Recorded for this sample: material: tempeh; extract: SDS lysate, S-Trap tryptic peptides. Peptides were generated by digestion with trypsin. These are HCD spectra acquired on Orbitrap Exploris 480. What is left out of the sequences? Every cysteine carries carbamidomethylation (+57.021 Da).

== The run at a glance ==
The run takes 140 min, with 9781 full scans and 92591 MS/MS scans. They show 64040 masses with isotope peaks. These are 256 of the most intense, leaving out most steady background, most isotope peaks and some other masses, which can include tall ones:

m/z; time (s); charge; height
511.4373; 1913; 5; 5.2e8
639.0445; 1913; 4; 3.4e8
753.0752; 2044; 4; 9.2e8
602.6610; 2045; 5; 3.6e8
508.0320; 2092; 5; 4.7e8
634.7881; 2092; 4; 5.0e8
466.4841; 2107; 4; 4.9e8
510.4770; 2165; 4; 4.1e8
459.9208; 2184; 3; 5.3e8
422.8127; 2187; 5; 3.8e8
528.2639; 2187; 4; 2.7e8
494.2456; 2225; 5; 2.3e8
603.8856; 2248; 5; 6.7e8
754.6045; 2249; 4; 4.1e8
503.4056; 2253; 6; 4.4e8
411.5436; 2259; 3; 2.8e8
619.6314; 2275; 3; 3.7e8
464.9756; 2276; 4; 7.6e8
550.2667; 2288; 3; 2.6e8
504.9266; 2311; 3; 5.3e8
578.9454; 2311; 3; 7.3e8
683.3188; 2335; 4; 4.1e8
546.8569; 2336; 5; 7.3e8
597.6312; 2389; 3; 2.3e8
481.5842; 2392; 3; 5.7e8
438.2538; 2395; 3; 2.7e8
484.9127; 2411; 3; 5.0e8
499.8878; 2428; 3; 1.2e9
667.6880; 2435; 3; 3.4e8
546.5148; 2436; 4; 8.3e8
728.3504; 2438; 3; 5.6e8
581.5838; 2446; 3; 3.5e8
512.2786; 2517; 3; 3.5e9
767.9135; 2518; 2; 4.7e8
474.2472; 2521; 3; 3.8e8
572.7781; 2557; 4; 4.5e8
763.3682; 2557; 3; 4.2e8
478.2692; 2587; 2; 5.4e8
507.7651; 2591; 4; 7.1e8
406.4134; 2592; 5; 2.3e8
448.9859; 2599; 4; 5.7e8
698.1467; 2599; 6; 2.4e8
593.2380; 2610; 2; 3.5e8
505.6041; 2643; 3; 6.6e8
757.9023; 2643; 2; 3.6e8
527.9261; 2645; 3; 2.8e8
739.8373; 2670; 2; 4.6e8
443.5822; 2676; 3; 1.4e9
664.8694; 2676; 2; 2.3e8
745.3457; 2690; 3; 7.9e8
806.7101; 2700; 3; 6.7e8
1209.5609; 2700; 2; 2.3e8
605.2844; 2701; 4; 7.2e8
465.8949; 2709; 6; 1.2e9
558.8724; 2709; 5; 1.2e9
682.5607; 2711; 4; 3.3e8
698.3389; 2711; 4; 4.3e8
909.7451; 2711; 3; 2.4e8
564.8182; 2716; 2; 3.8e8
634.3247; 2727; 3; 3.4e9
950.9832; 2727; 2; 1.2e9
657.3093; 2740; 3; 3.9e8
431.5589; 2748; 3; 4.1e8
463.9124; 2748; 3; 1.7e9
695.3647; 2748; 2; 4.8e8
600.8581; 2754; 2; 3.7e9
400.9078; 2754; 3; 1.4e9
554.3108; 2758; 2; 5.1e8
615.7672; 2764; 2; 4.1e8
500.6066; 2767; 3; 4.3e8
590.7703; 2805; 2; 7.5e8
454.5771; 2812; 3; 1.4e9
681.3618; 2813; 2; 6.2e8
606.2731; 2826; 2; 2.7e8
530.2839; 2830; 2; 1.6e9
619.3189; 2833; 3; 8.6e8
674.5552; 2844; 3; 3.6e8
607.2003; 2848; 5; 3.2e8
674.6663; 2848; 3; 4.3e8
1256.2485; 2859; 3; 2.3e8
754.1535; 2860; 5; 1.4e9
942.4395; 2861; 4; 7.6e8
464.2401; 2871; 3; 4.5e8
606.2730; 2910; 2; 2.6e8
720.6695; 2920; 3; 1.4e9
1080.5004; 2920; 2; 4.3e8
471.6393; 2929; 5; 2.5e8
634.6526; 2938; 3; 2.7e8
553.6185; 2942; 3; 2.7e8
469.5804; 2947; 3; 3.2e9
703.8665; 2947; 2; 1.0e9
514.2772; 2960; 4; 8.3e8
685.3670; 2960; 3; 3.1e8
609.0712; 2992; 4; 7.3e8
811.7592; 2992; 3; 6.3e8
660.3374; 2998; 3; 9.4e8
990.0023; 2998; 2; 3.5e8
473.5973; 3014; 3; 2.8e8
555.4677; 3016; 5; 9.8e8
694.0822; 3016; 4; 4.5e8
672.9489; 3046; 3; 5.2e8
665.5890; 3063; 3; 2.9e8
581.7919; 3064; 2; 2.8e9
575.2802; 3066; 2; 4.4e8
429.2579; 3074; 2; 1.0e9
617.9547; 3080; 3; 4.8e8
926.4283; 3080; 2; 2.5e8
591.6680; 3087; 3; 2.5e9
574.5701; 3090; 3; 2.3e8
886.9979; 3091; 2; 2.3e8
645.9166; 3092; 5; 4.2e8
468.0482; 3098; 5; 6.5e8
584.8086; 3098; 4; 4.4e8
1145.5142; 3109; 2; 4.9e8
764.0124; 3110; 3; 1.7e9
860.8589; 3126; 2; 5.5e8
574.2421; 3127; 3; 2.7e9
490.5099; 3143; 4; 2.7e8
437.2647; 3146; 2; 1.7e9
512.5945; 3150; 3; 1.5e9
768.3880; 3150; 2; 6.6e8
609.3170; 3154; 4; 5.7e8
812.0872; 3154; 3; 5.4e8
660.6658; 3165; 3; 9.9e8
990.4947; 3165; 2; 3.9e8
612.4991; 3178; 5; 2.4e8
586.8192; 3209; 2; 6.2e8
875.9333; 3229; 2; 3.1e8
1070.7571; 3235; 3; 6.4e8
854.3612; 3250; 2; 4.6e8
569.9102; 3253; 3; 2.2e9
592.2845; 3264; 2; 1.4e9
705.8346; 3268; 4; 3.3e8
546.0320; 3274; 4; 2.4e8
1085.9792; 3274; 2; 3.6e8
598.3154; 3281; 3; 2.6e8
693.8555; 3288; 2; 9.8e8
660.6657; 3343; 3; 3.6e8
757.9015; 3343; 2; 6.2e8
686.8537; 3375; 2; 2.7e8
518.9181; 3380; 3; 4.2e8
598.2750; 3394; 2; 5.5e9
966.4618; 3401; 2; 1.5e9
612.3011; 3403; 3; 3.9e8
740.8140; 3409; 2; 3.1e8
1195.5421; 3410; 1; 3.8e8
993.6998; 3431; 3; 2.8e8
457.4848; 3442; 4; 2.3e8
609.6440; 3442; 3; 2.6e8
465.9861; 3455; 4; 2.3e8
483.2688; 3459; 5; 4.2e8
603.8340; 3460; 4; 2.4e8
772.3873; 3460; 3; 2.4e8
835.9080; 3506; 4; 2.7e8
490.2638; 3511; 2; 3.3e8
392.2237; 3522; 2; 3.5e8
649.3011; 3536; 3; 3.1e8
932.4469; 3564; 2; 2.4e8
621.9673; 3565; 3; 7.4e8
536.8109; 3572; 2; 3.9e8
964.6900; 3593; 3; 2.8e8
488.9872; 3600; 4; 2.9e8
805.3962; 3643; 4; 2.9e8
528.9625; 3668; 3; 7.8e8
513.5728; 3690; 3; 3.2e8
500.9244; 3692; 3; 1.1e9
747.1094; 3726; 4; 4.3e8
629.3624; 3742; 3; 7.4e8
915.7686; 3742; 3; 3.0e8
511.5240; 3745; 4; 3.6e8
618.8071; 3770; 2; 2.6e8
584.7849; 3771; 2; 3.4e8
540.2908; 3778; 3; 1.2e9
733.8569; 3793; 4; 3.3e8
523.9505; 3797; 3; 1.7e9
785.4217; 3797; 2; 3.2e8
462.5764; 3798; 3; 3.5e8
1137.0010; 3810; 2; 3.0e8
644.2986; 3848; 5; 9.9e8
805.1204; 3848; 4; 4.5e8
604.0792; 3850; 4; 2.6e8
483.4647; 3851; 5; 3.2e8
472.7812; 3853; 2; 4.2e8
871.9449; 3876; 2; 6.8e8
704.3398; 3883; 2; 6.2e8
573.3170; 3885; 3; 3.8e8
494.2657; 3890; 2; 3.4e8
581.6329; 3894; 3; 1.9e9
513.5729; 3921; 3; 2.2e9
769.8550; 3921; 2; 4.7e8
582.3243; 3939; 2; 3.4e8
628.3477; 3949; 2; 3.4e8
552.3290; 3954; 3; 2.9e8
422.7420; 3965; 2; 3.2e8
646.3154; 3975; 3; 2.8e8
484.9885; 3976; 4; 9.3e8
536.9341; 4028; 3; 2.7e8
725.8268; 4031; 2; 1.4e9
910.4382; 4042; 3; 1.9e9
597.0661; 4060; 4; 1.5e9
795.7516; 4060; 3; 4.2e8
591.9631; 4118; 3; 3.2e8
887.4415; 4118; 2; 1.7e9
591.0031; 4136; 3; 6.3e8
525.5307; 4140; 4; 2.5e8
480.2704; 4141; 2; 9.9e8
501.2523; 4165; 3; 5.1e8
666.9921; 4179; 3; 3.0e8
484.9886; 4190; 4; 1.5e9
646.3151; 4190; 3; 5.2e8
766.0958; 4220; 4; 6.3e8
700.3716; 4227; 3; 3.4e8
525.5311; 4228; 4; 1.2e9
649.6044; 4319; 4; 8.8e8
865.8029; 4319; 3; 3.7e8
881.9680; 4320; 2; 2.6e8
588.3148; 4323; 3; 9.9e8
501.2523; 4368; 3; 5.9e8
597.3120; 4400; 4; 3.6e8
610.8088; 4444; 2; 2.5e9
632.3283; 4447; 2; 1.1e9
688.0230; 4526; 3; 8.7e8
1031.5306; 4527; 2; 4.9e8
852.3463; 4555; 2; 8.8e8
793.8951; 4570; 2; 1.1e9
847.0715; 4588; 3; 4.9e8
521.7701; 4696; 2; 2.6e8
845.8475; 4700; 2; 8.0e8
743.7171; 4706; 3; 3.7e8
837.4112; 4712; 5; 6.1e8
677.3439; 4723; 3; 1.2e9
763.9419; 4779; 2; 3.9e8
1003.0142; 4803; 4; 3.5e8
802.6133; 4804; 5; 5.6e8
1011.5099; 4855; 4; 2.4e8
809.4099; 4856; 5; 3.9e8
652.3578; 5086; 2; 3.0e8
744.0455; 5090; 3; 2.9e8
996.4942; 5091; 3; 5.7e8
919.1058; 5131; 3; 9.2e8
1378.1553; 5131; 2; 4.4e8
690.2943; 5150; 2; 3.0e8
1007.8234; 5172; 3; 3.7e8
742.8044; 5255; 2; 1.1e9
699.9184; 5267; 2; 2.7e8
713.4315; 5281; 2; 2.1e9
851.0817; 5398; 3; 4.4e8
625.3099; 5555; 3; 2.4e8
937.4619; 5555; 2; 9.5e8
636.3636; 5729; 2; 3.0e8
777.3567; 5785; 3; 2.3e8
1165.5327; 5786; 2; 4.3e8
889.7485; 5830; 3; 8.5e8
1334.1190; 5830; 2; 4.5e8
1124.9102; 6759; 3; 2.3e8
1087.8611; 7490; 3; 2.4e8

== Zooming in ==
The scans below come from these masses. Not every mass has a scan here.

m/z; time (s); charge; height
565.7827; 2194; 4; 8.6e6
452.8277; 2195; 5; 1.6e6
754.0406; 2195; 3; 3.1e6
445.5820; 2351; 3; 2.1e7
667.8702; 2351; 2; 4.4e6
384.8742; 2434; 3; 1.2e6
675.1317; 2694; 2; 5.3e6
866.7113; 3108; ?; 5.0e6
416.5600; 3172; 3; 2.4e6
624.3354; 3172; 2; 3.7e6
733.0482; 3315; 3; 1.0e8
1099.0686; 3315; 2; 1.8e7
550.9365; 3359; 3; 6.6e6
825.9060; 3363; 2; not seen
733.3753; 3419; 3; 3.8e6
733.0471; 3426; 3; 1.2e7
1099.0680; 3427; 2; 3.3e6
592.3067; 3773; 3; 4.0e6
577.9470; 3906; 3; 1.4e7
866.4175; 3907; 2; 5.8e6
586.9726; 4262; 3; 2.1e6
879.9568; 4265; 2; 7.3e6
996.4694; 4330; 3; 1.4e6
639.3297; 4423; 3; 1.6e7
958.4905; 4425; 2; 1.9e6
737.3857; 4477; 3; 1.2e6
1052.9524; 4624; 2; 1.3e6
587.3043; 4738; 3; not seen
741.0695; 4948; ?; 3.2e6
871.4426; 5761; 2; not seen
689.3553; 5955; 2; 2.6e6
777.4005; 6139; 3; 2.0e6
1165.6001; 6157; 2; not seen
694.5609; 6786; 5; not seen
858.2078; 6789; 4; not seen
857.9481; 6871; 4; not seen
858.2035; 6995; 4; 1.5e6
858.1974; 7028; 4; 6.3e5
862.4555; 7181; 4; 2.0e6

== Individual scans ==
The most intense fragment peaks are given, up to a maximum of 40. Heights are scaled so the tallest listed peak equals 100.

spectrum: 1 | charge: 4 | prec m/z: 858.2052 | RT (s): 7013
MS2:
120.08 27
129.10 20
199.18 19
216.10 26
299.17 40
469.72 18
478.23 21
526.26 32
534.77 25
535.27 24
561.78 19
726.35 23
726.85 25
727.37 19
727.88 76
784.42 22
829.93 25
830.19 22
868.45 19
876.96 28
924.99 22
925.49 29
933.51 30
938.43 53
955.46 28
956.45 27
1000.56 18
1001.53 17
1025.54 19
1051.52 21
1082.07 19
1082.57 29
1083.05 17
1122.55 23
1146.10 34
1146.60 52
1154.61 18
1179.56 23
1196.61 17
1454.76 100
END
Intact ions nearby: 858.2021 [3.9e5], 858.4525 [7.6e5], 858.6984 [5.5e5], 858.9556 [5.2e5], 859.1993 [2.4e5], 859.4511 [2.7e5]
Candidates, best first: no peptide assigned

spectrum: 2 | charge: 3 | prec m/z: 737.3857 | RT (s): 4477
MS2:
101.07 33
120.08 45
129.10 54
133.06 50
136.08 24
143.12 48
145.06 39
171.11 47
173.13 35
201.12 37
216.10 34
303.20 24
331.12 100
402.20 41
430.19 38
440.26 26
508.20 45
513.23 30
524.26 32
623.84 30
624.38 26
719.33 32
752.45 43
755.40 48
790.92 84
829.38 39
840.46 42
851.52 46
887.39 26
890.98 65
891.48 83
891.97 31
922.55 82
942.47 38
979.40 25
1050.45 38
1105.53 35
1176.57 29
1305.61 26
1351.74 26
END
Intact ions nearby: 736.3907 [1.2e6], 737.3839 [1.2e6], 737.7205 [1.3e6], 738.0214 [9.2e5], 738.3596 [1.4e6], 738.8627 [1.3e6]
Candidates, best first:
* SGADVTVASASDNLAVQALHGVK: very strong
Matched peaks: 303.20 y3 | 440.26 y4 | 624.38 y6 | 752.45 y7 | 922.55 y9 | 1351.74 y13 | 755.40 y15^2+ | 790.92 y16^2+ | 840.46 y17^2+ | 890.98 y18^2+ | 145.06 b2 | 216.10 b3 | 331.12 b4 | 430.19 b5 | 129.10 y1-18 | 623.84 y12-18^2+ | 513.23 b6-18 | 402.20 a5 | 173.13 VT-28 internal | 201.12 VT internal | 101.07 imm. Q | 891.48 y18^2+ isotope
Apparently also in the isolation window: AVEAYLLAHPDYN [z=2] - 133.06 y1 | 171.11 b2 | 508.20 y4 | 829.38 y7 | 942.47 y8 | 1105.53 y9 | 1176.57 y10 | 1305.61 y11

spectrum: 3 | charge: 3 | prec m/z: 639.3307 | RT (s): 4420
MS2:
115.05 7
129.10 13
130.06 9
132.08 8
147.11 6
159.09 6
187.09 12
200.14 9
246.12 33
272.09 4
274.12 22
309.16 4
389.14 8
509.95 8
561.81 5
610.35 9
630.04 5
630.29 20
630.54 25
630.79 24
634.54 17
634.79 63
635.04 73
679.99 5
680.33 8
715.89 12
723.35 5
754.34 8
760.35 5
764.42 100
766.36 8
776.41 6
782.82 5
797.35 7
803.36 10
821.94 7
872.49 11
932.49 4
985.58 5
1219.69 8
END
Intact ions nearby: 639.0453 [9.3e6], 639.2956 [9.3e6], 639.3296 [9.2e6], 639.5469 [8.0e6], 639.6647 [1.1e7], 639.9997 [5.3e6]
Candidates, best first:
* SWDPPNPHIGINVNSIR: strong
Matched peaks: 872.49 y8 | 985.58 y9 | 1219.69 y11 | 610.35 y11^2+ | 715.89 y13^2+ | 764.42 y14^2+ | 509.95 y14^3+ | 821.94 y15^2+ | 274.12 b2 | 389.14 b3 | 246.12 a2 | 309.16 PPN internal | 159.09 imm. W

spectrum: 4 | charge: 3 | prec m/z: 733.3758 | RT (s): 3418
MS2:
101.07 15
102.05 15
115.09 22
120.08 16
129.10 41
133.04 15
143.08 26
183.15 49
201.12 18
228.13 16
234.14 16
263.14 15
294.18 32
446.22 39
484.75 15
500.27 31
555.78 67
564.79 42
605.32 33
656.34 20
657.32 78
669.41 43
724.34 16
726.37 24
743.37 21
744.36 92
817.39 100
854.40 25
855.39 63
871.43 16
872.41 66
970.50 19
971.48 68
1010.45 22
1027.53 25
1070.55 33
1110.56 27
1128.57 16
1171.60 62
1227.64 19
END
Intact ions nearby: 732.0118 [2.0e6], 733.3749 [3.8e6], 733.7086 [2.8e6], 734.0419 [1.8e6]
Candidates, best first:
* AALGKDTCPITVVQSPNPN(deam)SK: strong
Matched peaks: 234.14 y2 | 446.22 y4 | 657.32 y6 | 744.36 y7 | 872.41 y8 | 971.48 y9 | 1070.55 y10 | 1171.60 y11 | 143.08 b2 | 817.39 b8 | 1027.53 b10 | 1128.57 b11 | 564.79 b11^2+ | 1227.64 b12 | 129.10 y1-18 | 854.40 y8-18 | 855.39 y8-17 | 1110.56 b11-18 | 555.78 b11-18^2+ | 605.32 b12-18^2+ | 115.09 a2 | 201.12 TV internal | 228.13 VQ internal | 101.07 imm. Q | 133.04 imm. C(cam)

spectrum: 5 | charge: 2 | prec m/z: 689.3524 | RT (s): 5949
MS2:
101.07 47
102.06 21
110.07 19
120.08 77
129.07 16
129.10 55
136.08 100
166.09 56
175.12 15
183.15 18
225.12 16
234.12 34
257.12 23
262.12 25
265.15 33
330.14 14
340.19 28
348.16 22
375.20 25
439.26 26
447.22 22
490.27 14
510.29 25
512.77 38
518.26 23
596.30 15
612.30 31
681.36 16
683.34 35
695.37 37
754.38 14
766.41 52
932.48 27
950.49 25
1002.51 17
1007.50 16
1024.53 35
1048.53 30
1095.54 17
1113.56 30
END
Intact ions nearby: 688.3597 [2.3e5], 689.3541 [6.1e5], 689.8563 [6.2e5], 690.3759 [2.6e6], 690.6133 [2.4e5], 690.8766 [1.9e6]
Candidates, best first:
* AGQPIEVAPSYVF: very strong
Matched peaks: 166.09 y1 | 265.15 y2 | 612.30 y5 | 683.34 y6 | 1024.53 y9 | 129.07 b2 | 257.12 b3 | 596.30 b6 | 695.37 b7 | 766.41 b8 | 950.49 b10 | 1113.56 b11 | 932.48 b10-18 | 1095.54 b11-18 | 101.07 a2 | 330.14 PSY-18 internal | 340.19 PIE internal | 348.16 PSY internal | 439.26 PIEV internal | 447.22 PSYV internal | 510.29 PIEVA internal | 102.06 imm. E | 120.08 imm. F | 136.08 imm. Y

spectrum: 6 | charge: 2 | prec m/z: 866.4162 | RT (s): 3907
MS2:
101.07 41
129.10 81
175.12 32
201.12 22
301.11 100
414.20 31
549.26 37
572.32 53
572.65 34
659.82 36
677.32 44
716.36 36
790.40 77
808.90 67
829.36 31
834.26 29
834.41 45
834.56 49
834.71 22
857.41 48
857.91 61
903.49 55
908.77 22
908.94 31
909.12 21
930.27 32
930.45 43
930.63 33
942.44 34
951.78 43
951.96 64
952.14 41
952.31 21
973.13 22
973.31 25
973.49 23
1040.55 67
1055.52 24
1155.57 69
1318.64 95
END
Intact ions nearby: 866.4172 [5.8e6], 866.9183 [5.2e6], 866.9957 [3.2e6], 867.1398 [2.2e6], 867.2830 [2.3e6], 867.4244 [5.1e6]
Candidates, best first:
* DGQIYDHLLQSSAER: very strong
Matched peaks: 175.12 y1 | 549.26 y5 | 677.32 y6 | 790.40 y7 | 903.49 y8 | 1040.55 y9 | 1155.57 y10 | 1318.64 y11 | 659.82 y11^2+ | 716.36 y12^2+ | 808.90 y14^2+ | 301.11 b3 | 414.20 b4 | 1055.52 b9 | 857.41 p-18^2+ | 857.91 p-17^2+ | 101.07 imm. Q

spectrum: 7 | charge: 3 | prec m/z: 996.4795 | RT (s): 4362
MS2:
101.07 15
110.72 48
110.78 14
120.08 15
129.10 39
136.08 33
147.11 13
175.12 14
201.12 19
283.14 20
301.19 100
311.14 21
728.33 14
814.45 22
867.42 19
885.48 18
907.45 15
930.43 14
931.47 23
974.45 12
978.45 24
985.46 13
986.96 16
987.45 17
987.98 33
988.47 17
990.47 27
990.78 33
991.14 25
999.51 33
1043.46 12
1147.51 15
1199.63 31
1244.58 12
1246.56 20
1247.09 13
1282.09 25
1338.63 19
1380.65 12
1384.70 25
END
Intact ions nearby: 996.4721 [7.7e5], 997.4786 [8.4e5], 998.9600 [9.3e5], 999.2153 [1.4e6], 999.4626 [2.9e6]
Candidates, best first:
* QAACNCLKNLANNMGQSLNAGNAASLPGK: strong
Matched peaks: 147.11 y1 | 301.19 y3 | 814.45 y9 | 885.48 y10 | 999.51 y11 | 1199.63 y13 | 1384.70 y15 | 1244.58 b11 | 129.10 y1-18 | 728.33 b13-17^2+ | 101.07 a1 | 990.47 p-18^3+

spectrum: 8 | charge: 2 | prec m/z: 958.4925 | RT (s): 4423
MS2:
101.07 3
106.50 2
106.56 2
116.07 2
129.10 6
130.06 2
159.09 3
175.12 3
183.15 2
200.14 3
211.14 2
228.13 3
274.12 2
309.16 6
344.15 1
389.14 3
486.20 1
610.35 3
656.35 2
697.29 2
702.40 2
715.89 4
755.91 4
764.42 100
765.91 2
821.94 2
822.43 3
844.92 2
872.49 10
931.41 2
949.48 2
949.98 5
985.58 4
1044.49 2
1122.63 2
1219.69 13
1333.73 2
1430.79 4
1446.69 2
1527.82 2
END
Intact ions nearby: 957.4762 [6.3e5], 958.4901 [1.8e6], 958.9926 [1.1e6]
The same neutral mass as scan 3, at another charge and at about the same time. The peaks in common include scan 3's b3, y8, y9, y11, y11^2+, y13^2+, y14^2+ and y15^2+.
Candidates, best first:
* SWDPPNPHIGINVNSIR: very strong
Matched peaks: 175.12 y1 | 702.40 y6 | 872.49 y8 | 985.58 y9 | 1122.63 y10 | 1219.69 y11 | 610.35 y11^2+ | 1333.73 y12 | 1430.79 y13 | 715.89 y13^2+ | 1527.82 y14 | 764.42 y14^2+ | 821.94 y15^2+ | 274.12 b2 | 389.14 b3 | 486.20 b4 | 697.29 b6 | 931.41 b8 | 1044.49 b9 | 755.91 y14-17^2+ | 949.48 p-18^2+ | 949.98 p-17^2+ | 200.14 IN-28 internal | 228.13 IN internal | 309.16 PPN internal | 656.35 PPNPHI internal | 159.09 imm. W | 822.43 y15^2+ isotope

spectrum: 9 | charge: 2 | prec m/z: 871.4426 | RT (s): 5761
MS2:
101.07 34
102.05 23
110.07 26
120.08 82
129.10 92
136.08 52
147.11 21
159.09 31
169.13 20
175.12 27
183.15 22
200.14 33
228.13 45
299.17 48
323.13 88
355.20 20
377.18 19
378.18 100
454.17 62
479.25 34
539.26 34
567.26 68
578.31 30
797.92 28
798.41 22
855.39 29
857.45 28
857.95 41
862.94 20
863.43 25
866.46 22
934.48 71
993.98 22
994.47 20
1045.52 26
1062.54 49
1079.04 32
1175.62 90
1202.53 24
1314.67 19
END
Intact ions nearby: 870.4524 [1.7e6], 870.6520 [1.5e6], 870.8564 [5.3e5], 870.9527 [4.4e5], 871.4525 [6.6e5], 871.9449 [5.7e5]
Candidates, best first:
* (pyro)-QPNMILQGDAIVTSSGK: very strong
Matched peaks: 147.11 y1 | 479.25 y5 | 578.31 y6 | 934.48 y10 | 1062.54 y11 | 1175.62 y12 | 323.13 b3 | 454.17 b4 | 567.26 b5 | 129.10 y1-18 | 1045.52 y11-17 | 539.26 a5 | 299.17 LQG internal | 101.07 imm. Q

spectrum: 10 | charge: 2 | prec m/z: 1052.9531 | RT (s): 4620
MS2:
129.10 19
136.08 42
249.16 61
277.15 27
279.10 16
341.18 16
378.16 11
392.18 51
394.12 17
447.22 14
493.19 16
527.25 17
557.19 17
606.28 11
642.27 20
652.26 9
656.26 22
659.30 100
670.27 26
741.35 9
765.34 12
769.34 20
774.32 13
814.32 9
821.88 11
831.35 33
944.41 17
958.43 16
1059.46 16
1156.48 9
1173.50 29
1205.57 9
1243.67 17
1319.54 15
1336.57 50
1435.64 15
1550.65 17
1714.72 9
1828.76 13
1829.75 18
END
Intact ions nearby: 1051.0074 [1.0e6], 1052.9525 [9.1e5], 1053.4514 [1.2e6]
Candidates, best first:
* IYDYDVYNDLGDPDSNAR: very strong
Matched peaks: 447.22 y4 | 659.30 y6 | 774.32 y7 | 831.35 y8 | 1059.46 y10 | 1173.50 y11 | 1336.57 y12 | 1435.64 y13 | 1550.65 y14 | 1828.76 y16 | 277.15 b2 | 392.18 b3 | 670.27 b5 | 769.34 b6 | 642.27 y6-17 | 814.32 y8-17 | 1156.48 y11-17 | 1319.54 y12-17 | 652.26 b5-18 | 249.16 a2 | 741.35 a6 | 279.10 YD internal | 378.16 YDV internal | 394.12 DYD internal | 493.19 DYDV internal | 557.19 YDYD internal | 136.08 imm. Y

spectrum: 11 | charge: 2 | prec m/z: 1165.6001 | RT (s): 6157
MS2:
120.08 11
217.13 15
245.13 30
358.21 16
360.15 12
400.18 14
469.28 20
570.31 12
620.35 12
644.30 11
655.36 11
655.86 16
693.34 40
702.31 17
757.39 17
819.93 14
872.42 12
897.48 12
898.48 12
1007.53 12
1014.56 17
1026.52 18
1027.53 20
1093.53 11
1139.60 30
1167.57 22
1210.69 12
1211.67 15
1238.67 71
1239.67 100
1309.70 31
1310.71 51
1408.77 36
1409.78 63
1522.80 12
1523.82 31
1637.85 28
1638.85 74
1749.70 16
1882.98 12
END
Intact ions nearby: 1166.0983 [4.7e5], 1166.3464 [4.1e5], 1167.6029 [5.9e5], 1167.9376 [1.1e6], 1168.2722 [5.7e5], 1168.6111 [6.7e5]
Candidates, best first:
* VALQRDDVELVAVNDPFITTD: strong
Matched peaks: 693.34 y6 | 897.48 b8 | 1026.52 b9 | 1139.60 b10 | 570.31 b10^2+ | 1238.67 b11 | 1309.70 b12 | 655.36 b12^2+ | 1408.77 b13 | 1522.80 b14 | 1637.85 b15 | 358.21 PFI internal | 360.15 DPF internal | 400.18 AVND internal | 120.08 imm. F | 655.86 b12^2+ isotope | 898.48 b8 isotope | 1027.53 b9 isotope | 1239.67 b11 isotope

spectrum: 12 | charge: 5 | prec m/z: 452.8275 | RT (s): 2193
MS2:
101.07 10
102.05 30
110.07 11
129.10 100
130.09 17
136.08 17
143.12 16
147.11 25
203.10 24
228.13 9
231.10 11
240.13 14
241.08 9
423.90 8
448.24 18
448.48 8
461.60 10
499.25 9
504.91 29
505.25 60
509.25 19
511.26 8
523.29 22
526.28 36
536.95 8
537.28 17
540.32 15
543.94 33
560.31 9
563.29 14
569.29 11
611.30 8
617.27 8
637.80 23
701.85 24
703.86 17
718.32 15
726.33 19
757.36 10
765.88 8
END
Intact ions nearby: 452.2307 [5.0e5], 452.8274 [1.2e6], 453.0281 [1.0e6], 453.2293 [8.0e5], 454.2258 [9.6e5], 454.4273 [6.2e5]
Candidates, best first:
* NAKDTTVQKAGEYKDYTAEK: very strong
Matched peaks: 147.11 y1 | 448.24 y4 | 611.30 y5 | 726.33 y6 | 509.25 y8^2+ | 637.80 y11^2+ | 701.85 y12^2+ | 765.88 y13^2+ | 543.94 y14^3+ | 129.10 y1-18 | 130.09 y1-17 | 757.36 y13-17^2+ | 101.07 imm. Q | 102.05 imm. E | 136.08 imm. Y

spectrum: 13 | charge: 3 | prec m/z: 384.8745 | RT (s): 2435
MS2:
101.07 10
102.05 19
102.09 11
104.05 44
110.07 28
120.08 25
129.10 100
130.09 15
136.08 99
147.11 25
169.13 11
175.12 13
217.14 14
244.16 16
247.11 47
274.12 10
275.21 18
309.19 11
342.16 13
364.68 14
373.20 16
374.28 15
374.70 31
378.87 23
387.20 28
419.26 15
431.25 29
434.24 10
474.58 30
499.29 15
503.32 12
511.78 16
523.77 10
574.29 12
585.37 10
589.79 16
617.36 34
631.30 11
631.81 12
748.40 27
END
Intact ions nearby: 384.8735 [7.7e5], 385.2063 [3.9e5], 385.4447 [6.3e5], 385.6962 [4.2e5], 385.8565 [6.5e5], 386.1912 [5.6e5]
Candidates, best first:
* QYLMNEVKK: very strong
Matched peaks: 147.11 y1 | 275.21 y2 | 374.28 y3 | 503.32 y4 | 617.36 y5 | 309.19 y5^2+ | 748.40 y6 | 374.70 y6^2+ | 431.25 y7^2+ | 129.10 y1-18 | 130.09 y1-17 | 274.12 b2-18 | 387.20 b3-18 | 101.07 a1 | 378.87 p-18^3+ | 102.05 imm. E | 104.05 imm. M | 136.08 imm. Y

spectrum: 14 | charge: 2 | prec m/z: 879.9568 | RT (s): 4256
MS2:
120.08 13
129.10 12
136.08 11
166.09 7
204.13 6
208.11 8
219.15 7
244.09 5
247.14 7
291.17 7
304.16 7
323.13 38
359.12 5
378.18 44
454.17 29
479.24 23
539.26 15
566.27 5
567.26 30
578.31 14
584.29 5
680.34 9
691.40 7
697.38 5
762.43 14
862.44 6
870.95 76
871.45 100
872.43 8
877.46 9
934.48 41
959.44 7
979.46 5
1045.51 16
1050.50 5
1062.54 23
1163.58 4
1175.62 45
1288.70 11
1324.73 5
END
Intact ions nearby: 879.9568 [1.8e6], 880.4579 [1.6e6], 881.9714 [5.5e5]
Relative to scan 9, the neutral mass is about 17.03 Da heavier. Recurring here: that scan's y5, y6, y10, y11 and y12. Moved by the same mass: scan 9's b5 to 584.29.
Candidates, best first:
* QPNMILQGDAIVTSSGK: very strong
Matched peaks: 204.13 y2 | 291.17 y3 | 479.24 y5 | 578.31 y6 | 691.40 y7 | 762.43 y8 | 877.46 y9 | 934.48 y10 | 1062.54 y11 | 1175.62 y12 | 584.29 b5 | 129.10 y1-18 | 1045.51 y11-17 | 208.11 b2-18 | 323.13 b3-17 | 454.17 b4-17 | 566.27 b5-18 | 567.26 b5-17 | 680.34 b6-17 | 979.46 b9-18 | 1050.50 b10-18 | 1163.58 b11-18 | 870.95 p-18^2+ | 871.45 p-17^2+ | 244.09 GDA internal

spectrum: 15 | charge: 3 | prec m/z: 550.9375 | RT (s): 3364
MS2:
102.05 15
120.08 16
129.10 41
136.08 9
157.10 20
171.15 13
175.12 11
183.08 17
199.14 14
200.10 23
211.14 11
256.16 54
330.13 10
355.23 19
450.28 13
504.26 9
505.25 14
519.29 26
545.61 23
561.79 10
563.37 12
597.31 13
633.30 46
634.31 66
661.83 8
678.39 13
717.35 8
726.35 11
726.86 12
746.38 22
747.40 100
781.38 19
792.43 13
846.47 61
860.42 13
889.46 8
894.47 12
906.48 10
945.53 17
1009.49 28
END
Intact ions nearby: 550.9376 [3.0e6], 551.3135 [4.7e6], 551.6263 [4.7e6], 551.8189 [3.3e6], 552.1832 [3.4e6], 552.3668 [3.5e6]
Candidates, best first:
* AQEEAIDIDESKFR: very strong
Matched peaks: 175.12 y1 | 450.28 y3 | 781.38 y6 | 894.47 y7 | 1009.49 y8 | 505.25 y8^2+ | 561.79 y9^2+ | 597.31 y10^2+ | 661.83 y11^2+ | 726.35 y12^2+ | 200.10 b2 | 717.35 y12-18^2+ | 183.08 b2-17 | 330.13 EEA internal | 102.05 imm. E | 120.08 imm. F | 726.86 y12^2+ isotope
Apparently also in the isolation window: ARFEELNNDLFRK [z=3] - 504.26 b4 | 563.37 y4 | 633.30 b5 | 678.39 y5 | 746.38 b6 | 792.43 y6 | 860.42 b7 | 906.48 y7

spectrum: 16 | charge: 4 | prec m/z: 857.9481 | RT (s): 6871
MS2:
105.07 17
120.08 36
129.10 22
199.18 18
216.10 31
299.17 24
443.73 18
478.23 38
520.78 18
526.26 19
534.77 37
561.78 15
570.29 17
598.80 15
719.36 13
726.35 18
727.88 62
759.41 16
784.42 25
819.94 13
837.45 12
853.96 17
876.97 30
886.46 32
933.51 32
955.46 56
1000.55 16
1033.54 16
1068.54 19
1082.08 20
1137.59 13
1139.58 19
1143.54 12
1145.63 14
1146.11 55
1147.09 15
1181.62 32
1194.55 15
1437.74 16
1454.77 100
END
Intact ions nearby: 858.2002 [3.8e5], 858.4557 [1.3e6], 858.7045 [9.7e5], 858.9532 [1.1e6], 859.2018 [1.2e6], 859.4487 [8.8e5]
Candidates, best first:
* TNDRPSIGNLAGANS(-h2o)LLNALPEEVIQHTFNLK: very weak
Matched peaks: 759.41 y6 | 1000.55 y8 | 1454.77 y12 | 727.88 y12^2+ | 784.42 y13^2+ | 819.94 y14^2+ | 876.97 y15^2+ | 933.51 y16^2+ | 216.10 b2 | 955.46 b9 | 478.23 b9^2+ | 1068.54 b10 | 534.77 b10^2+ | 1139.58 b11 | 570.29 b11^2+ | 598.80 b12^2+ | 129.10 y1-18 | 1437.74 y12-17 | 719.36 y12-17^2+ | 526.26 b10-17^2+ | 561.78 b11-17^2+ | 299.17 NLA internal | 120.08 imm. F

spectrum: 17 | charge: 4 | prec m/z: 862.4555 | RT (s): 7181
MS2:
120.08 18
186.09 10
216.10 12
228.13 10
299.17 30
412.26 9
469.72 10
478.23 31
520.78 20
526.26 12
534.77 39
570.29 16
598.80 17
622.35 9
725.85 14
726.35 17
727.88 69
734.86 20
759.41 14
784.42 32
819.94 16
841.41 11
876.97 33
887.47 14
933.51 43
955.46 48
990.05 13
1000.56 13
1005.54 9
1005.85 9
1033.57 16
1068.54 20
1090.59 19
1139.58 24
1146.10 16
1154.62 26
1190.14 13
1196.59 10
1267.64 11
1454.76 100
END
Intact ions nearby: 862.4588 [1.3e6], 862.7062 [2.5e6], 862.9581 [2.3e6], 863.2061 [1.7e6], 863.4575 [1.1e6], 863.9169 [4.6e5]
Candidates, best first:
* TNDRPSIGNLAGANSLLNALPEEVIQHTFNLK: very strong
Matched peaks: 622.35 y5 | 759.41 y6 | 887.47 y7 | 1000.56 y8 | 1454.76 y12 | 727.88 y12^2+ | 784.42 y13^2+ | 819.94 y14^2+ | 876.97 y15^2+ | 933.51 y16^2+ | 990.05 y17^2+ | 1033.57 y18^2+ | 1090.59 y19^2+ | 1154.62 y21^2+ | 1190.14 y22^2+ | 216.10 b2 | 841.41 b8 | 955.46 b9 | 478.23 b9^2+ | 1068.54 b10 | 534.77 b10^2+ | 1139.58 b11 | 570.29 b11^2+ | 1196.59 b12 | 598.80 b12^2+ | 1267.64 b13 | 734.86 b15^2+ | 1146.10 y21-17^2+ | 469.72 b9-17^2+ | 526.26 b10-17^2+ | 725.85 b15-18^2+ | 726.35 b15-17^2+ | 186.09 AN internal | 228.13 NL internal | 299.17 NLA internal | 412.26 LLNA internal | 120.08 imm. F

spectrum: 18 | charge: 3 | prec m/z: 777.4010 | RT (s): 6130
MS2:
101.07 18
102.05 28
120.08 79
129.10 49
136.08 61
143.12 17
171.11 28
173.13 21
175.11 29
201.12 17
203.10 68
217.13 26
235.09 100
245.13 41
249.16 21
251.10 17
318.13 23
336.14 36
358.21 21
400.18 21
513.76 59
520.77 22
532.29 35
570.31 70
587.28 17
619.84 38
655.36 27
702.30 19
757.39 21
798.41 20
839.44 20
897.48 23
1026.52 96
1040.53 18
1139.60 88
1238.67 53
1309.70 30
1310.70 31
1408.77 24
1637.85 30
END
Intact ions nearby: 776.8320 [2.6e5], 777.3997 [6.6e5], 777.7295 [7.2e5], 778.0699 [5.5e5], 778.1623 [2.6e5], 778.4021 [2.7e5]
The same neutral mass as scan 11, in a different charge state and at about the same time. The peaks in common include scan 11's b9, b10, b10^2+, b11, b12, b12^2+, b13 and b15.
Candidates, best first:
* VALQRDDVELVAVNDPFITTD: very strong
Matched peaks: 235.09 y2 | 336.14 y3 | 171.11 b2 | 798.41 b7 | 897.48 b8 | 1026.52 b9 | 513.76 b9^2+ | 1139.60 b10 | 570.31 b10^2+ | 1238.67 b11 | 619.84 b11^2+ | 1309.70 b12 | 655.36 b12^2+ | 1408.77 b13 | 1637.85 b15 | 318.13 y3-18 | 143.12 a2 | 175.11 TT-28 internal | 203.10 TT internal | 217.13 PF-28 internal | 245.13 PF internal | 358.21 PFI internal | 400.18 AVND internal | 101.07 imm. Q | 102.05 imm. E | 120.08 imm. F | 1310.70 b12 isotope

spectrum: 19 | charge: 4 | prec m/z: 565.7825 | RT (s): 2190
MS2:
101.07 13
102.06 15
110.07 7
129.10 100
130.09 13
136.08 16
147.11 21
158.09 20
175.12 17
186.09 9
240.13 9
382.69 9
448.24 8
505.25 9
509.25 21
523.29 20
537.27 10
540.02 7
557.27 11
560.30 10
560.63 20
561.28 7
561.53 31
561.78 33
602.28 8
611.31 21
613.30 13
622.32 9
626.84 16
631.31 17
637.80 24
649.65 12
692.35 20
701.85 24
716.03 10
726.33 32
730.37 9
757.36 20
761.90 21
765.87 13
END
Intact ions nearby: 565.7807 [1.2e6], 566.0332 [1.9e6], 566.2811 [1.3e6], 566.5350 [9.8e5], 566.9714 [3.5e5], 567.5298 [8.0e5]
Same neutral mass as scan 12, in a different charge state and at about the same time. The peaks in common include that scan's y1, y4, y5, y6, y8^2+, y11^2+, y12^2+ and y13^2+.
Candidates, best first:
* NAKDTTVQKAGEYKDYTAEK: very strong
Matched peaks: 147.11 y1 | 448.24 y4 | 611.31 y5 | 726.33 y6 | 509.25 y8^2+ | 602.28 y10^2+ | 637.80 y11^2+ | 701.85 y12^2+ | 765.87 y13^2+ | 649.65 y17^3+ | 692.35 y18^3+ | 716.03 y19^3+ | 537.27 y19^4+ | 186.09 b2 | 631.31 b6 | 730.37 b7 | 622.32 b12^2+ | 129.10 y1-18 | 130.09 y1-17 | 757.36 y13-17^2+ | 613.30 b6-18 | 158.09 a2 | 561.28 p-18^4+ | 561.53 p-17^4+ | 101.07 imm. Q | 102.06 imm. E | 136.08 imm. Y | 561.78 p-17^4+ isotope

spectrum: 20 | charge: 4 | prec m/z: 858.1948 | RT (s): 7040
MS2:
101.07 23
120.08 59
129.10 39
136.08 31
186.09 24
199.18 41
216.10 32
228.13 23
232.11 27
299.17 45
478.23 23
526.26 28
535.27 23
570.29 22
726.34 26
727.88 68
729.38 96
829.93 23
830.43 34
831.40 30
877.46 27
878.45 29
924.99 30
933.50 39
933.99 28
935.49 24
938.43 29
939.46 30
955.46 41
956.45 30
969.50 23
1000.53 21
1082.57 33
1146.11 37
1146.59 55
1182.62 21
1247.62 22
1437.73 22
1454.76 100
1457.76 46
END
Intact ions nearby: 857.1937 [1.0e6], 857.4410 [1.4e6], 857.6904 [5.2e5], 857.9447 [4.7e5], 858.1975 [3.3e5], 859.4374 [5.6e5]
Candidates, best first:
* TNDRPSIGNLAGAN(-nh3)SLLNALPEEVIQHTFNLK: very weak
Matched peaks: 1454.76 y12 | 727.88 y12^2+ | 933.50 y16^2+ | 1146.11 y21^2+ | 216.10 b2 | 955.46 b9 | 478.23 b9^2+ | 570.29 b11^2+ | 726.34 b15^2+ | 129.10 y1-18 | 1437.73 y12-17 | 924.99 y16-17^2+ | 938.43 b9-17 | 526.26 b10-17^2+ | 830.43 b17-18^2+ | 186.09 NA internal | 228.13 NL internal | 299.17 NLA internal | 101.07 imm. Q | 120.08 imm. F

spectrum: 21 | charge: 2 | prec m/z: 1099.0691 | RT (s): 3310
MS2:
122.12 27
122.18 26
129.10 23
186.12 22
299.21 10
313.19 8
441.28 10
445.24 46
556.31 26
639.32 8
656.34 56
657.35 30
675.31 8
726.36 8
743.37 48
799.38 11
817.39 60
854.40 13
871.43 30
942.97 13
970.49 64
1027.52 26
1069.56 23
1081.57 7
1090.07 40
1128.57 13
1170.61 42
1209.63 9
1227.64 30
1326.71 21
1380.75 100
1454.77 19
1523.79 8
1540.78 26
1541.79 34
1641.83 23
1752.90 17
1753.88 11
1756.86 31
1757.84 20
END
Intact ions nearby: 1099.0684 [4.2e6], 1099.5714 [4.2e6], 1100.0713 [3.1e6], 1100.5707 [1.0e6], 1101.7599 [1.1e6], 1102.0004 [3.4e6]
Compared with scan 4, this peptide measures about 0.98 Da lighter. Recurring here: scan 4's b8, b10, b11 and b12. Shifted by that mass: scan 4's y4 to 445.24, y6 to 656.34, y7 to 743.37, y8 to 871.43, y9 to 970.49.
Candidates, best first:
* AALGKDTCPITVVQSPNPNSK: very strong
Matched peaks: 445.24 y4 | 656.34 y6 | 743.37 y7 | 871.43 y8 | 970.49 y9 | 1069.56 y10 | 1170.61 y11 | 1380.75 y13 | 1540.78 y14 | 1641.83 y15 | 1756.86 y16 | 942.97 y17^2+ | 313.19 b4 | 441.28 b5 | 556.31 b6 | 657.35 b7 | 817.39 b8 | 1027.52 b10 | 1128.57 b11 | 1227.64 b12 | 1326.71 b13 | 1454.77 b14 | 1541.79 b15 | 1752.90 b17 | 129.10 y1-18 | 854.40 y8-17 | 799.38 b8-18 | 1209.63 b12-18 | 1523.79 b15-18 | 1090.07 p-18^2+ | 186.12 GK internal | 299.21 LGK internal

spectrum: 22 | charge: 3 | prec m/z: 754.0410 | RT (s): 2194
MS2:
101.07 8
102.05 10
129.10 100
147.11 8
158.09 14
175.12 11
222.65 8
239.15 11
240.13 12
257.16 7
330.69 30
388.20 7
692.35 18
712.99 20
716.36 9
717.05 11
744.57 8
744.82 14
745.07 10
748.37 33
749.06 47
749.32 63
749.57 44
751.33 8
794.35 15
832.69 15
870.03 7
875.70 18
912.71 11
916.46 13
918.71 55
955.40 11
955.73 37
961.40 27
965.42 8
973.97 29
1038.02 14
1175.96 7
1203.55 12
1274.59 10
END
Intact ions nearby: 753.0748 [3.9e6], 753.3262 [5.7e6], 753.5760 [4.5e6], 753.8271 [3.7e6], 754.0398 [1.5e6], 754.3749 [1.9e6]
Candidates, best first:
* NAKDTTVQKAGEYKDYTAEK: strong
Matched peaks: 147.11 y1 | 1203.55 y10 | 1274.59 y11 | 916.46 y16^2+ | 973.97 y17^2+ | 1038.02 y18^2+ | 692.35 y18^3+ | 129.10 y1-18 | 158.09 a2 | 748.37 p-17^3+ | 101.07 imm. Q | 102.05 imm. E

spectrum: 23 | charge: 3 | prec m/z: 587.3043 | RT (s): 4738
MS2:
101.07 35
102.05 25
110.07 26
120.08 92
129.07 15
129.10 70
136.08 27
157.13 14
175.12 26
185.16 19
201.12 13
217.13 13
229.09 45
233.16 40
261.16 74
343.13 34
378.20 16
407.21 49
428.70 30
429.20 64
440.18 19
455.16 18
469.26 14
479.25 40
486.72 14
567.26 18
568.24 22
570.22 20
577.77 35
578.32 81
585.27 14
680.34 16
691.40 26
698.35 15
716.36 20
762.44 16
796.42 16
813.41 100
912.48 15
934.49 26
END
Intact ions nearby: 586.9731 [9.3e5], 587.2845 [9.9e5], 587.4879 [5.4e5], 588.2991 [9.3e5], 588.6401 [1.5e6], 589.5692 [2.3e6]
Compared with scan 14, this peptide measures about 0.99 Da heavier. Recurring here: scan 14's y5, y6, y7, y8 and y10. Shifted by that mass: that scan's b5 to 585.27.
Candidates, best first:
* QPN(deam)MILQGDAIVTSSGK: strong
Matched peaks: 378.20 y4 | 479.25 y5 | 578.32 y6 | 691.40 y7 | 762.44 y8 | 934.49 y10 | 585.27 b5 | 698.35 b6 | 129.10 y1-18 | 455.16 b4-17 | 567.26 b5-18 | 680.34 b6-18 | 101.07 a1

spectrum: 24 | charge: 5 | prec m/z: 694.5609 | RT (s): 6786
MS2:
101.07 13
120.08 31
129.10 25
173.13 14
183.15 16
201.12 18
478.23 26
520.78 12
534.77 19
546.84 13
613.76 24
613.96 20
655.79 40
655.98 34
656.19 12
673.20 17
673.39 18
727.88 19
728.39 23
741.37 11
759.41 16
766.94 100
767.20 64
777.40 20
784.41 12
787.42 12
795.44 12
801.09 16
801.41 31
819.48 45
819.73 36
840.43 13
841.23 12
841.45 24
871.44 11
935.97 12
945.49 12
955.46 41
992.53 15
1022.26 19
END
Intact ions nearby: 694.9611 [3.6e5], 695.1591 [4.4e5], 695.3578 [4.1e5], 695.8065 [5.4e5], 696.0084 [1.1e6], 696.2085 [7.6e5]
Candidates, best first:
* TNDRPSIGNLAGANSLLNALPEEVIQHTFNLK with a sodium ion in place of a proton (+21.982 Da) (unlocalised): weak
Matched peaks: 759.41 y6 | 777.40 y21^3+ | 801.09 y22^3+ | 955.46 b9 | 478.23 b9^2+ | 534.77 b10^2+ | 129.10 y1-18 | 992.53 y17-17^2+ | 101.07 imm. Q | 120.08 imm. F

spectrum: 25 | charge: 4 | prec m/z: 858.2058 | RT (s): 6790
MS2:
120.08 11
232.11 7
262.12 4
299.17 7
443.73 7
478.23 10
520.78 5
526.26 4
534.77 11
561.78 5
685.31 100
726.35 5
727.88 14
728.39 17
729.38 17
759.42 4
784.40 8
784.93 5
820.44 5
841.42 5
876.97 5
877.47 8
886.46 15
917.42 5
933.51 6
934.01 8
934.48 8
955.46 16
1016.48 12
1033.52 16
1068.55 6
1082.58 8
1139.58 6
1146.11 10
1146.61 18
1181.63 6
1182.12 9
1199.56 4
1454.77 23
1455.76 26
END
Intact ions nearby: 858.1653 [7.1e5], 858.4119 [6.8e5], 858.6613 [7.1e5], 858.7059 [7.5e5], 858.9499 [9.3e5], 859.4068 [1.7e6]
Candidates, best first:
* TNDRPSIGNLAGAN(-nh3)SLLNALPEEVIQHTFNLK: very weak
Matched peaks: 759.42 y6 | 1454.77 y12 | 727.88 y12^2+ | 876.97 y15^2+ | 933.51 y16^2+ | 1146.11 y21^2+ | 1181.63 y22^2+ | 841.42 b8 | 955.46 b9 | 478.23 b9^2+ | 1068.55 b10 | 534.77 b10^2+ | 1139.58 b11 | 726.35 b15^2+ | 526.26 b10-17^2+ | 561.78 b11-17^2+ | 299.17 NLA internal | 120.08 imm. F | 728.39 y12^2+ isotope | 877.47 y15^2+ isotope | 934.01 y16^2+ isotope | 1146.61 y21^2+ isotope | 1182.12 y22^2+ isotope | 1455.76 y12 isotope

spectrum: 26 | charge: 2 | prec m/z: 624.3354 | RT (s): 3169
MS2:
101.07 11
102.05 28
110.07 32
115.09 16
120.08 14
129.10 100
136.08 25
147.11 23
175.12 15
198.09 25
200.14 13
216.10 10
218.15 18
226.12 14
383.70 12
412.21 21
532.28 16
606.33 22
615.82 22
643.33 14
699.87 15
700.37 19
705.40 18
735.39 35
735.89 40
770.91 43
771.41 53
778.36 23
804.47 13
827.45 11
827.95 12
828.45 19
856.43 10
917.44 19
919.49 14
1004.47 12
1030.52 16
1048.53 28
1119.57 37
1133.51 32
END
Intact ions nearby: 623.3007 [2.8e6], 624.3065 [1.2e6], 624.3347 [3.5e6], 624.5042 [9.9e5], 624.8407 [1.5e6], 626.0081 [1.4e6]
Candidates, best first:
* KAEDVVSGMLAK: very strong
Matched peaks: 147.11 y1 | 218.15 y2 | 606.33 y6 | 705.40 y7 | 804.47 y8 | 919.49 y9 | 1048.53 y10 | 1119.57 y11 | 200.14 b2 | 917.44 b9 | 1030.52 b10 | 129.10 y1-18 | 615.82 p-17^2+ | 102.05 imm. E

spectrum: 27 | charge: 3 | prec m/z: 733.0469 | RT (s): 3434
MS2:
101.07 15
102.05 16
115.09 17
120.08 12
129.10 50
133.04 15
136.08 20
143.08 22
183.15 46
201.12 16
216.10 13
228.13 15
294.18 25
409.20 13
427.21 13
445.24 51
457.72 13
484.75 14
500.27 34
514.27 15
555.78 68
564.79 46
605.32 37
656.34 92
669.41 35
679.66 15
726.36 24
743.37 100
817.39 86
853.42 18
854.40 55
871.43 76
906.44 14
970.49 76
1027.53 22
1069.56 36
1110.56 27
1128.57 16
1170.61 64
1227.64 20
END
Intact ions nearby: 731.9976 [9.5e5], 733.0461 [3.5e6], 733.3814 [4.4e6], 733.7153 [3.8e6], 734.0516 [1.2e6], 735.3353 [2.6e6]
The same neutral mass as scan 21, at another charge, but 2 min later. Recurring here: that scan's b12, y4, y6, y7, y8, y9, y10 and y11.
Candidates, best first:
* AALGKDTCPITVVQSPNPNSK: very strong
Matched peaks: 445.24 y4 | 656.34 y6 | 743.37 y7 | 871.43 y8 | 970.49 y9 | 1069.56 y10 | 1170.61 y11 | 143.08 b2 | 817.39 b8 | 409.20 b8^2+ | 457.72 b9^2+ | 1027.53 b10 | 514.27 b10^2+ | 1128.57 b11 | 564.79 b11^2+ | 1227.64 b12 | 129.10 y1-18 | 853.42 y8-18 | 854.40 y8-17 | 427.21 y8-18^2+ | 1110.56 b11-18 | 555.78 b11-18^2+ | 605.32 b12-18^2+ | 115.09 a2 | 201.12 TV internal | 216.10 QS internal | 228.13 VQ internal | 101.07 imm. Q | 133.04 imm. C(cam)

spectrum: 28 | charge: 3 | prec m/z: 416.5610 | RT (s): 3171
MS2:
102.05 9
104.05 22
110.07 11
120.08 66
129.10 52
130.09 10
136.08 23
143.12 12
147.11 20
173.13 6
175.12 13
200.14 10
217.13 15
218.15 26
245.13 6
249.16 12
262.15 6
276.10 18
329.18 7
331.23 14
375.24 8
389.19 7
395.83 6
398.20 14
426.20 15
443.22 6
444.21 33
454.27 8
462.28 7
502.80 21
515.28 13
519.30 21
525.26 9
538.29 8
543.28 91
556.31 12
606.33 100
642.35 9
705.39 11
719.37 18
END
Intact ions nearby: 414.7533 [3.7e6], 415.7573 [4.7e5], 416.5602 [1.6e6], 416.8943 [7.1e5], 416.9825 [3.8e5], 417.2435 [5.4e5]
Same neutral mass as scan 26, in a different charge state and at about the same time. Recurring here: that scan's b2, y1, y2, y6 and y7.
Candidates, best first:
* KAEDVVSGMLAK: very strong
Matched peaks: 147.11 y1 | 218.15 y2 | 331.23 y3 | 462.28 y4 | 519.30 y5 | 606.33 y6 | 705.39 y7 | 200.14 b2 | 329.18 b3 | 444.21 b4 | 543.28 b5 | 642.35 b6 | 129.10 y1-18 | 130.09 y1-17 | 426.20 b4-18 | 525.26 b5-18 | 515.28 a5 | 276.10 SGM internal | 389.19 SGML internal | 102.05 imm. E | 104.05 imm. M

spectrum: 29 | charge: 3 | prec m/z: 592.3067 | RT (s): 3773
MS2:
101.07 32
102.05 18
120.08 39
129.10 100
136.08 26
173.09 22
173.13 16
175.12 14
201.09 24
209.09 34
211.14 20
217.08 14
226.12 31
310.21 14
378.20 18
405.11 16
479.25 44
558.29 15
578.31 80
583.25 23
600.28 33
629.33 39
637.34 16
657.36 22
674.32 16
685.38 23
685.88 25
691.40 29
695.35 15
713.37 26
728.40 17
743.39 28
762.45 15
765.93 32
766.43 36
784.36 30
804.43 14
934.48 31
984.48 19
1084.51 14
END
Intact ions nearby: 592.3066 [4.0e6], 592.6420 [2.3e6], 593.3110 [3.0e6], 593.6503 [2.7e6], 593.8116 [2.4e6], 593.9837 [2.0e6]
Against scan 14, the neutral mass is about 16.00 Da heavier. Recurring here: scan 14's y5, y6, y7 and y10. Shifted by that mass: that scan's b5 to 600.28.
Candidates, best first:
* QPNM(ox)ILQGDAIVTSSGK: very strong
Matched peaks: 378.20 y4 | 479.25 y5 | 578.31 y6 | 691.40 y7 | 934.48 y10 | 226.12 b2 | 600.28 b5 | 713.37 b6 | 1084.51 b10 | 129.10 y1-18 | 209.09 b2-17 | 583.25 b5-17 | 695.35 b6-18 | 101.07 a1

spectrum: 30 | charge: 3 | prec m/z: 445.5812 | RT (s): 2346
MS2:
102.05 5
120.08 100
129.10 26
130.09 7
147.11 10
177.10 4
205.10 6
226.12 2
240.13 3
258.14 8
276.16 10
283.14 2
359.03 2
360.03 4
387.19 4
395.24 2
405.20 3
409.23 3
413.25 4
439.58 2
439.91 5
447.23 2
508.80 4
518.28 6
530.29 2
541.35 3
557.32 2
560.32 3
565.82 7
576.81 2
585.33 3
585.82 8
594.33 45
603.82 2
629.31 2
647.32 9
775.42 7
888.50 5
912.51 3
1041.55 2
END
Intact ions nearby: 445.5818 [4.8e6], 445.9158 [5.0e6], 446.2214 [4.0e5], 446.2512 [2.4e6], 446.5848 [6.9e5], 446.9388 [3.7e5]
Candidates, best first:
* FGNKLKEIEEK: very strong
Matched peaks: 147.11 y1 | 276.16 y2 | 405.20 y3 | 518.28 y4 | 647.32 y5 | 775.42 y6 | 888.50 y7 | 508.80 y8^2+ | 565.82 y9^2+ | 594.33 y10^2+ | 205.10 b2 | 447.23 b4 | 560.32 b5 | 409.23 b7^2+ | 530.29 b9^2+ | 129.10 y1-18 | 130.09 y1-17 | 258.14 y2-18 | 387.19 y3-18 | 629.31 y5-18 | 557.32 y9-17^2+ | 585.33 y10-18^2+ | 585.82 y10-17^2+ | 177.10 a2 | 439.58 p-18^3+ | 439.91 p-17^3+ | 413.25 GNKL internal | 102.05 imm. E | 120.08 imm. F

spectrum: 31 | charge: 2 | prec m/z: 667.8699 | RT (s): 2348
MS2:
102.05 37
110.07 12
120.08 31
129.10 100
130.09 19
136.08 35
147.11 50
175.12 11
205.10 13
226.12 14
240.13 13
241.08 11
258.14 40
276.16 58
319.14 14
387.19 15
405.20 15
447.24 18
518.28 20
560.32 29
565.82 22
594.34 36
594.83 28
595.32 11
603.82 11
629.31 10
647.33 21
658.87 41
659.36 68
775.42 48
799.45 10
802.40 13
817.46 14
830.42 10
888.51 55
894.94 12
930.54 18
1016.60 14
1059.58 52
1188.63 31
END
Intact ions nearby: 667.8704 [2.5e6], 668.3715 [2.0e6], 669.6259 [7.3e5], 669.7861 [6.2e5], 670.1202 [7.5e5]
Same neutral mass as scan 30, in a different charge state and at about the same time. The peaks in common include that scan's y2, y3, y4, y5, y6, y7, y9^2+ and y10^2+.
Candidates, best first:
* FGNKLKEIEEK: very strong
Matched peaks: 147.11 y1 | 276.16 y2 | 405.20 y3 | 518.28 y4 | 647.33 y5 | 775.42 y6 | 888.51 y7 | 1016.60 y8 | 565.82 y9^2+ | 594.34 y10^2+ | 205.10 b2 | 319.14 b3 | 447.24 b4 | 560.32 b5 | 817.46 b7 | 930.54 b8 | 1059.58 b9 | 1188.63 b10 | 129.10 y1-18 | 130.09 y1-17 | 258.14 y2-18 | 387.19 y3-18 | 629.31 y5-18 | 799.45 b7-18 | 658.87 p-18^2+ | 659.36 p-17^2+ | 102.05 imm. E | 120.08 imm. F

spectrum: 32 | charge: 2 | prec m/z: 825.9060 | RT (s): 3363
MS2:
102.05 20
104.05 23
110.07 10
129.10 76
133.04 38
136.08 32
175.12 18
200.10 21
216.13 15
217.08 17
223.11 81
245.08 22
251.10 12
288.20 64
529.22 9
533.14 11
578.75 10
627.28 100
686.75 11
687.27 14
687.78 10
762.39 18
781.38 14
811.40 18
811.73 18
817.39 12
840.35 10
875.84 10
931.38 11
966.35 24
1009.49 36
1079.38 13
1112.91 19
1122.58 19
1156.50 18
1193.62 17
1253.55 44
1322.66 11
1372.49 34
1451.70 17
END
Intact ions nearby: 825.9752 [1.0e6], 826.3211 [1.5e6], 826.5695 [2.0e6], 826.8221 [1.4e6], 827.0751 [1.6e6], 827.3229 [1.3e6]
The same neutral mass as scan 15, at another charge and at about the same time. The peaks in common include that scan's b2, y1, y6 and y8.
Candidates, best first:
* AQEEAIDIDESKFR: strong
Matched peaks: 175.12 y1 | 781.38 y6 | 1009.49 y8 | 1122.58 y9 | 1193.62 y10 | 1322.66 y11 | 1451.70 y12 | 200.10 b2 | 529.22 b5 | 817.39 p-17^2+ | 102.05 imm. E

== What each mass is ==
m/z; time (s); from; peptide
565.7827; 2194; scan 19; NAKDTTVQKAGEYKDYTAEK
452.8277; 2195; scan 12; NAKDTTVQKAGEYKDYTAEK
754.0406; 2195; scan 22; NAKDTTVQKAGEYKDYTAEK
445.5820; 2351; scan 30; FGNKLKEIEEK
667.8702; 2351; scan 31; FGNKLKEIEEK
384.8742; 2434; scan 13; QYLMNEVKK
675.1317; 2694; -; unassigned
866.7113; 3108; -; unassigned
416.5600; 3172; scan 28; KAEDVVSGMLAK
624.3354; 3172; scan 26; KAEDVVSGMLAK
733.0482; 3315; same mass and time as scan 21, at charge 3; AALGKDTCPITVVQSPNPNSK
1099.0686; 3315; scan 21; AALGKDTCPITVVQSPNPNSK
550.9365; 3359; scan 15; AQEEAIDIDESKFR
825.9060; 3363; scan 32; AQEEAIDIDESKFR
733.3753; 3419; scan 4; AALGKDTCPITVVQSPNPN(deam)SK
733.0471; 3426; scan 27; AALGKDTCPITVVQSPNPNSK
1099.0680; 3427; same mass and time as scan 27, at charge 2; AALGKDTCPITVVQSPNPNSK
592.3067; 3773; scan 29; QPNM(ox)ILQGDAIVTSSGK
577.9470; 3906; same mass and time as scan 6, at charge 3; DGQIYDHLLQSSAER
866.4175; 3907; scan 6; DGQIYDHLLQSSAER
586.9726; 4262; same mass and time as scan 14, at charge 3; QPNMILQGDAIVTSSGK
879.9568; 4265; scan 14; QPNMILQGDAIVTSSGK
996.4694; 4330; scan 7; QAACNCLKNLANNMGQSLNAGNAASLPGK
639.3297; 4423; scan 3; SWDPPNPHIGINVNSIR
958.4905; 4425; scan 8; SWDPPNPHIGINVNSIR
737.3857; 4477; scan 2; SGADVTVASASDNLAVQALHGVK
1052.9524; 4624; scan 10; IYDYDVYNDLGDPDSNAR
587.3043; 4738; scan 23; QPN(deam)MILQGDAIVTSSGK
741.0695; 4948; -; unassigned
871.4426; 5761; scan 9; (pyro)-QPNMILQGDAIVTSSGK
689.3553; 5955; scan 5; AGQPIEVAPSYVF
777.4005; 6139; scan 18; VALQRDDVELVAVNDPFITTD
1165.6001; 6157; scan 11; VALQRDDVELVAVNDPFITTD
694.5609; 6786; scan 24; TNDRPSIGNLAGANSLLNALPEEVIQHTFNLK with a sodium ion in place of a proton (+21.982 Da); the site is not settled (only a guess)
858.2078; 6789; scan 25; TNDRPSIGNLAGAN(-nh3)SLLNALPEEVIQHTFNLK (only a guess)
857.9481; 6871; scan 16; TNDRPSIGNLAGANS(-h2o)LLNALPEEVIQHTFNLK (only a guess)
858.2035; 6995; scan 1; unassigned
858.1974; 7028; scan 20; TNDRPSIGNLAGAN(-nh3)SLLNALPEEVIQHTFNLK (only a guess)
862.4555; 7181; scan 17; TNDRPSIGNLAGANSLLNALPEEVIQHTFNLK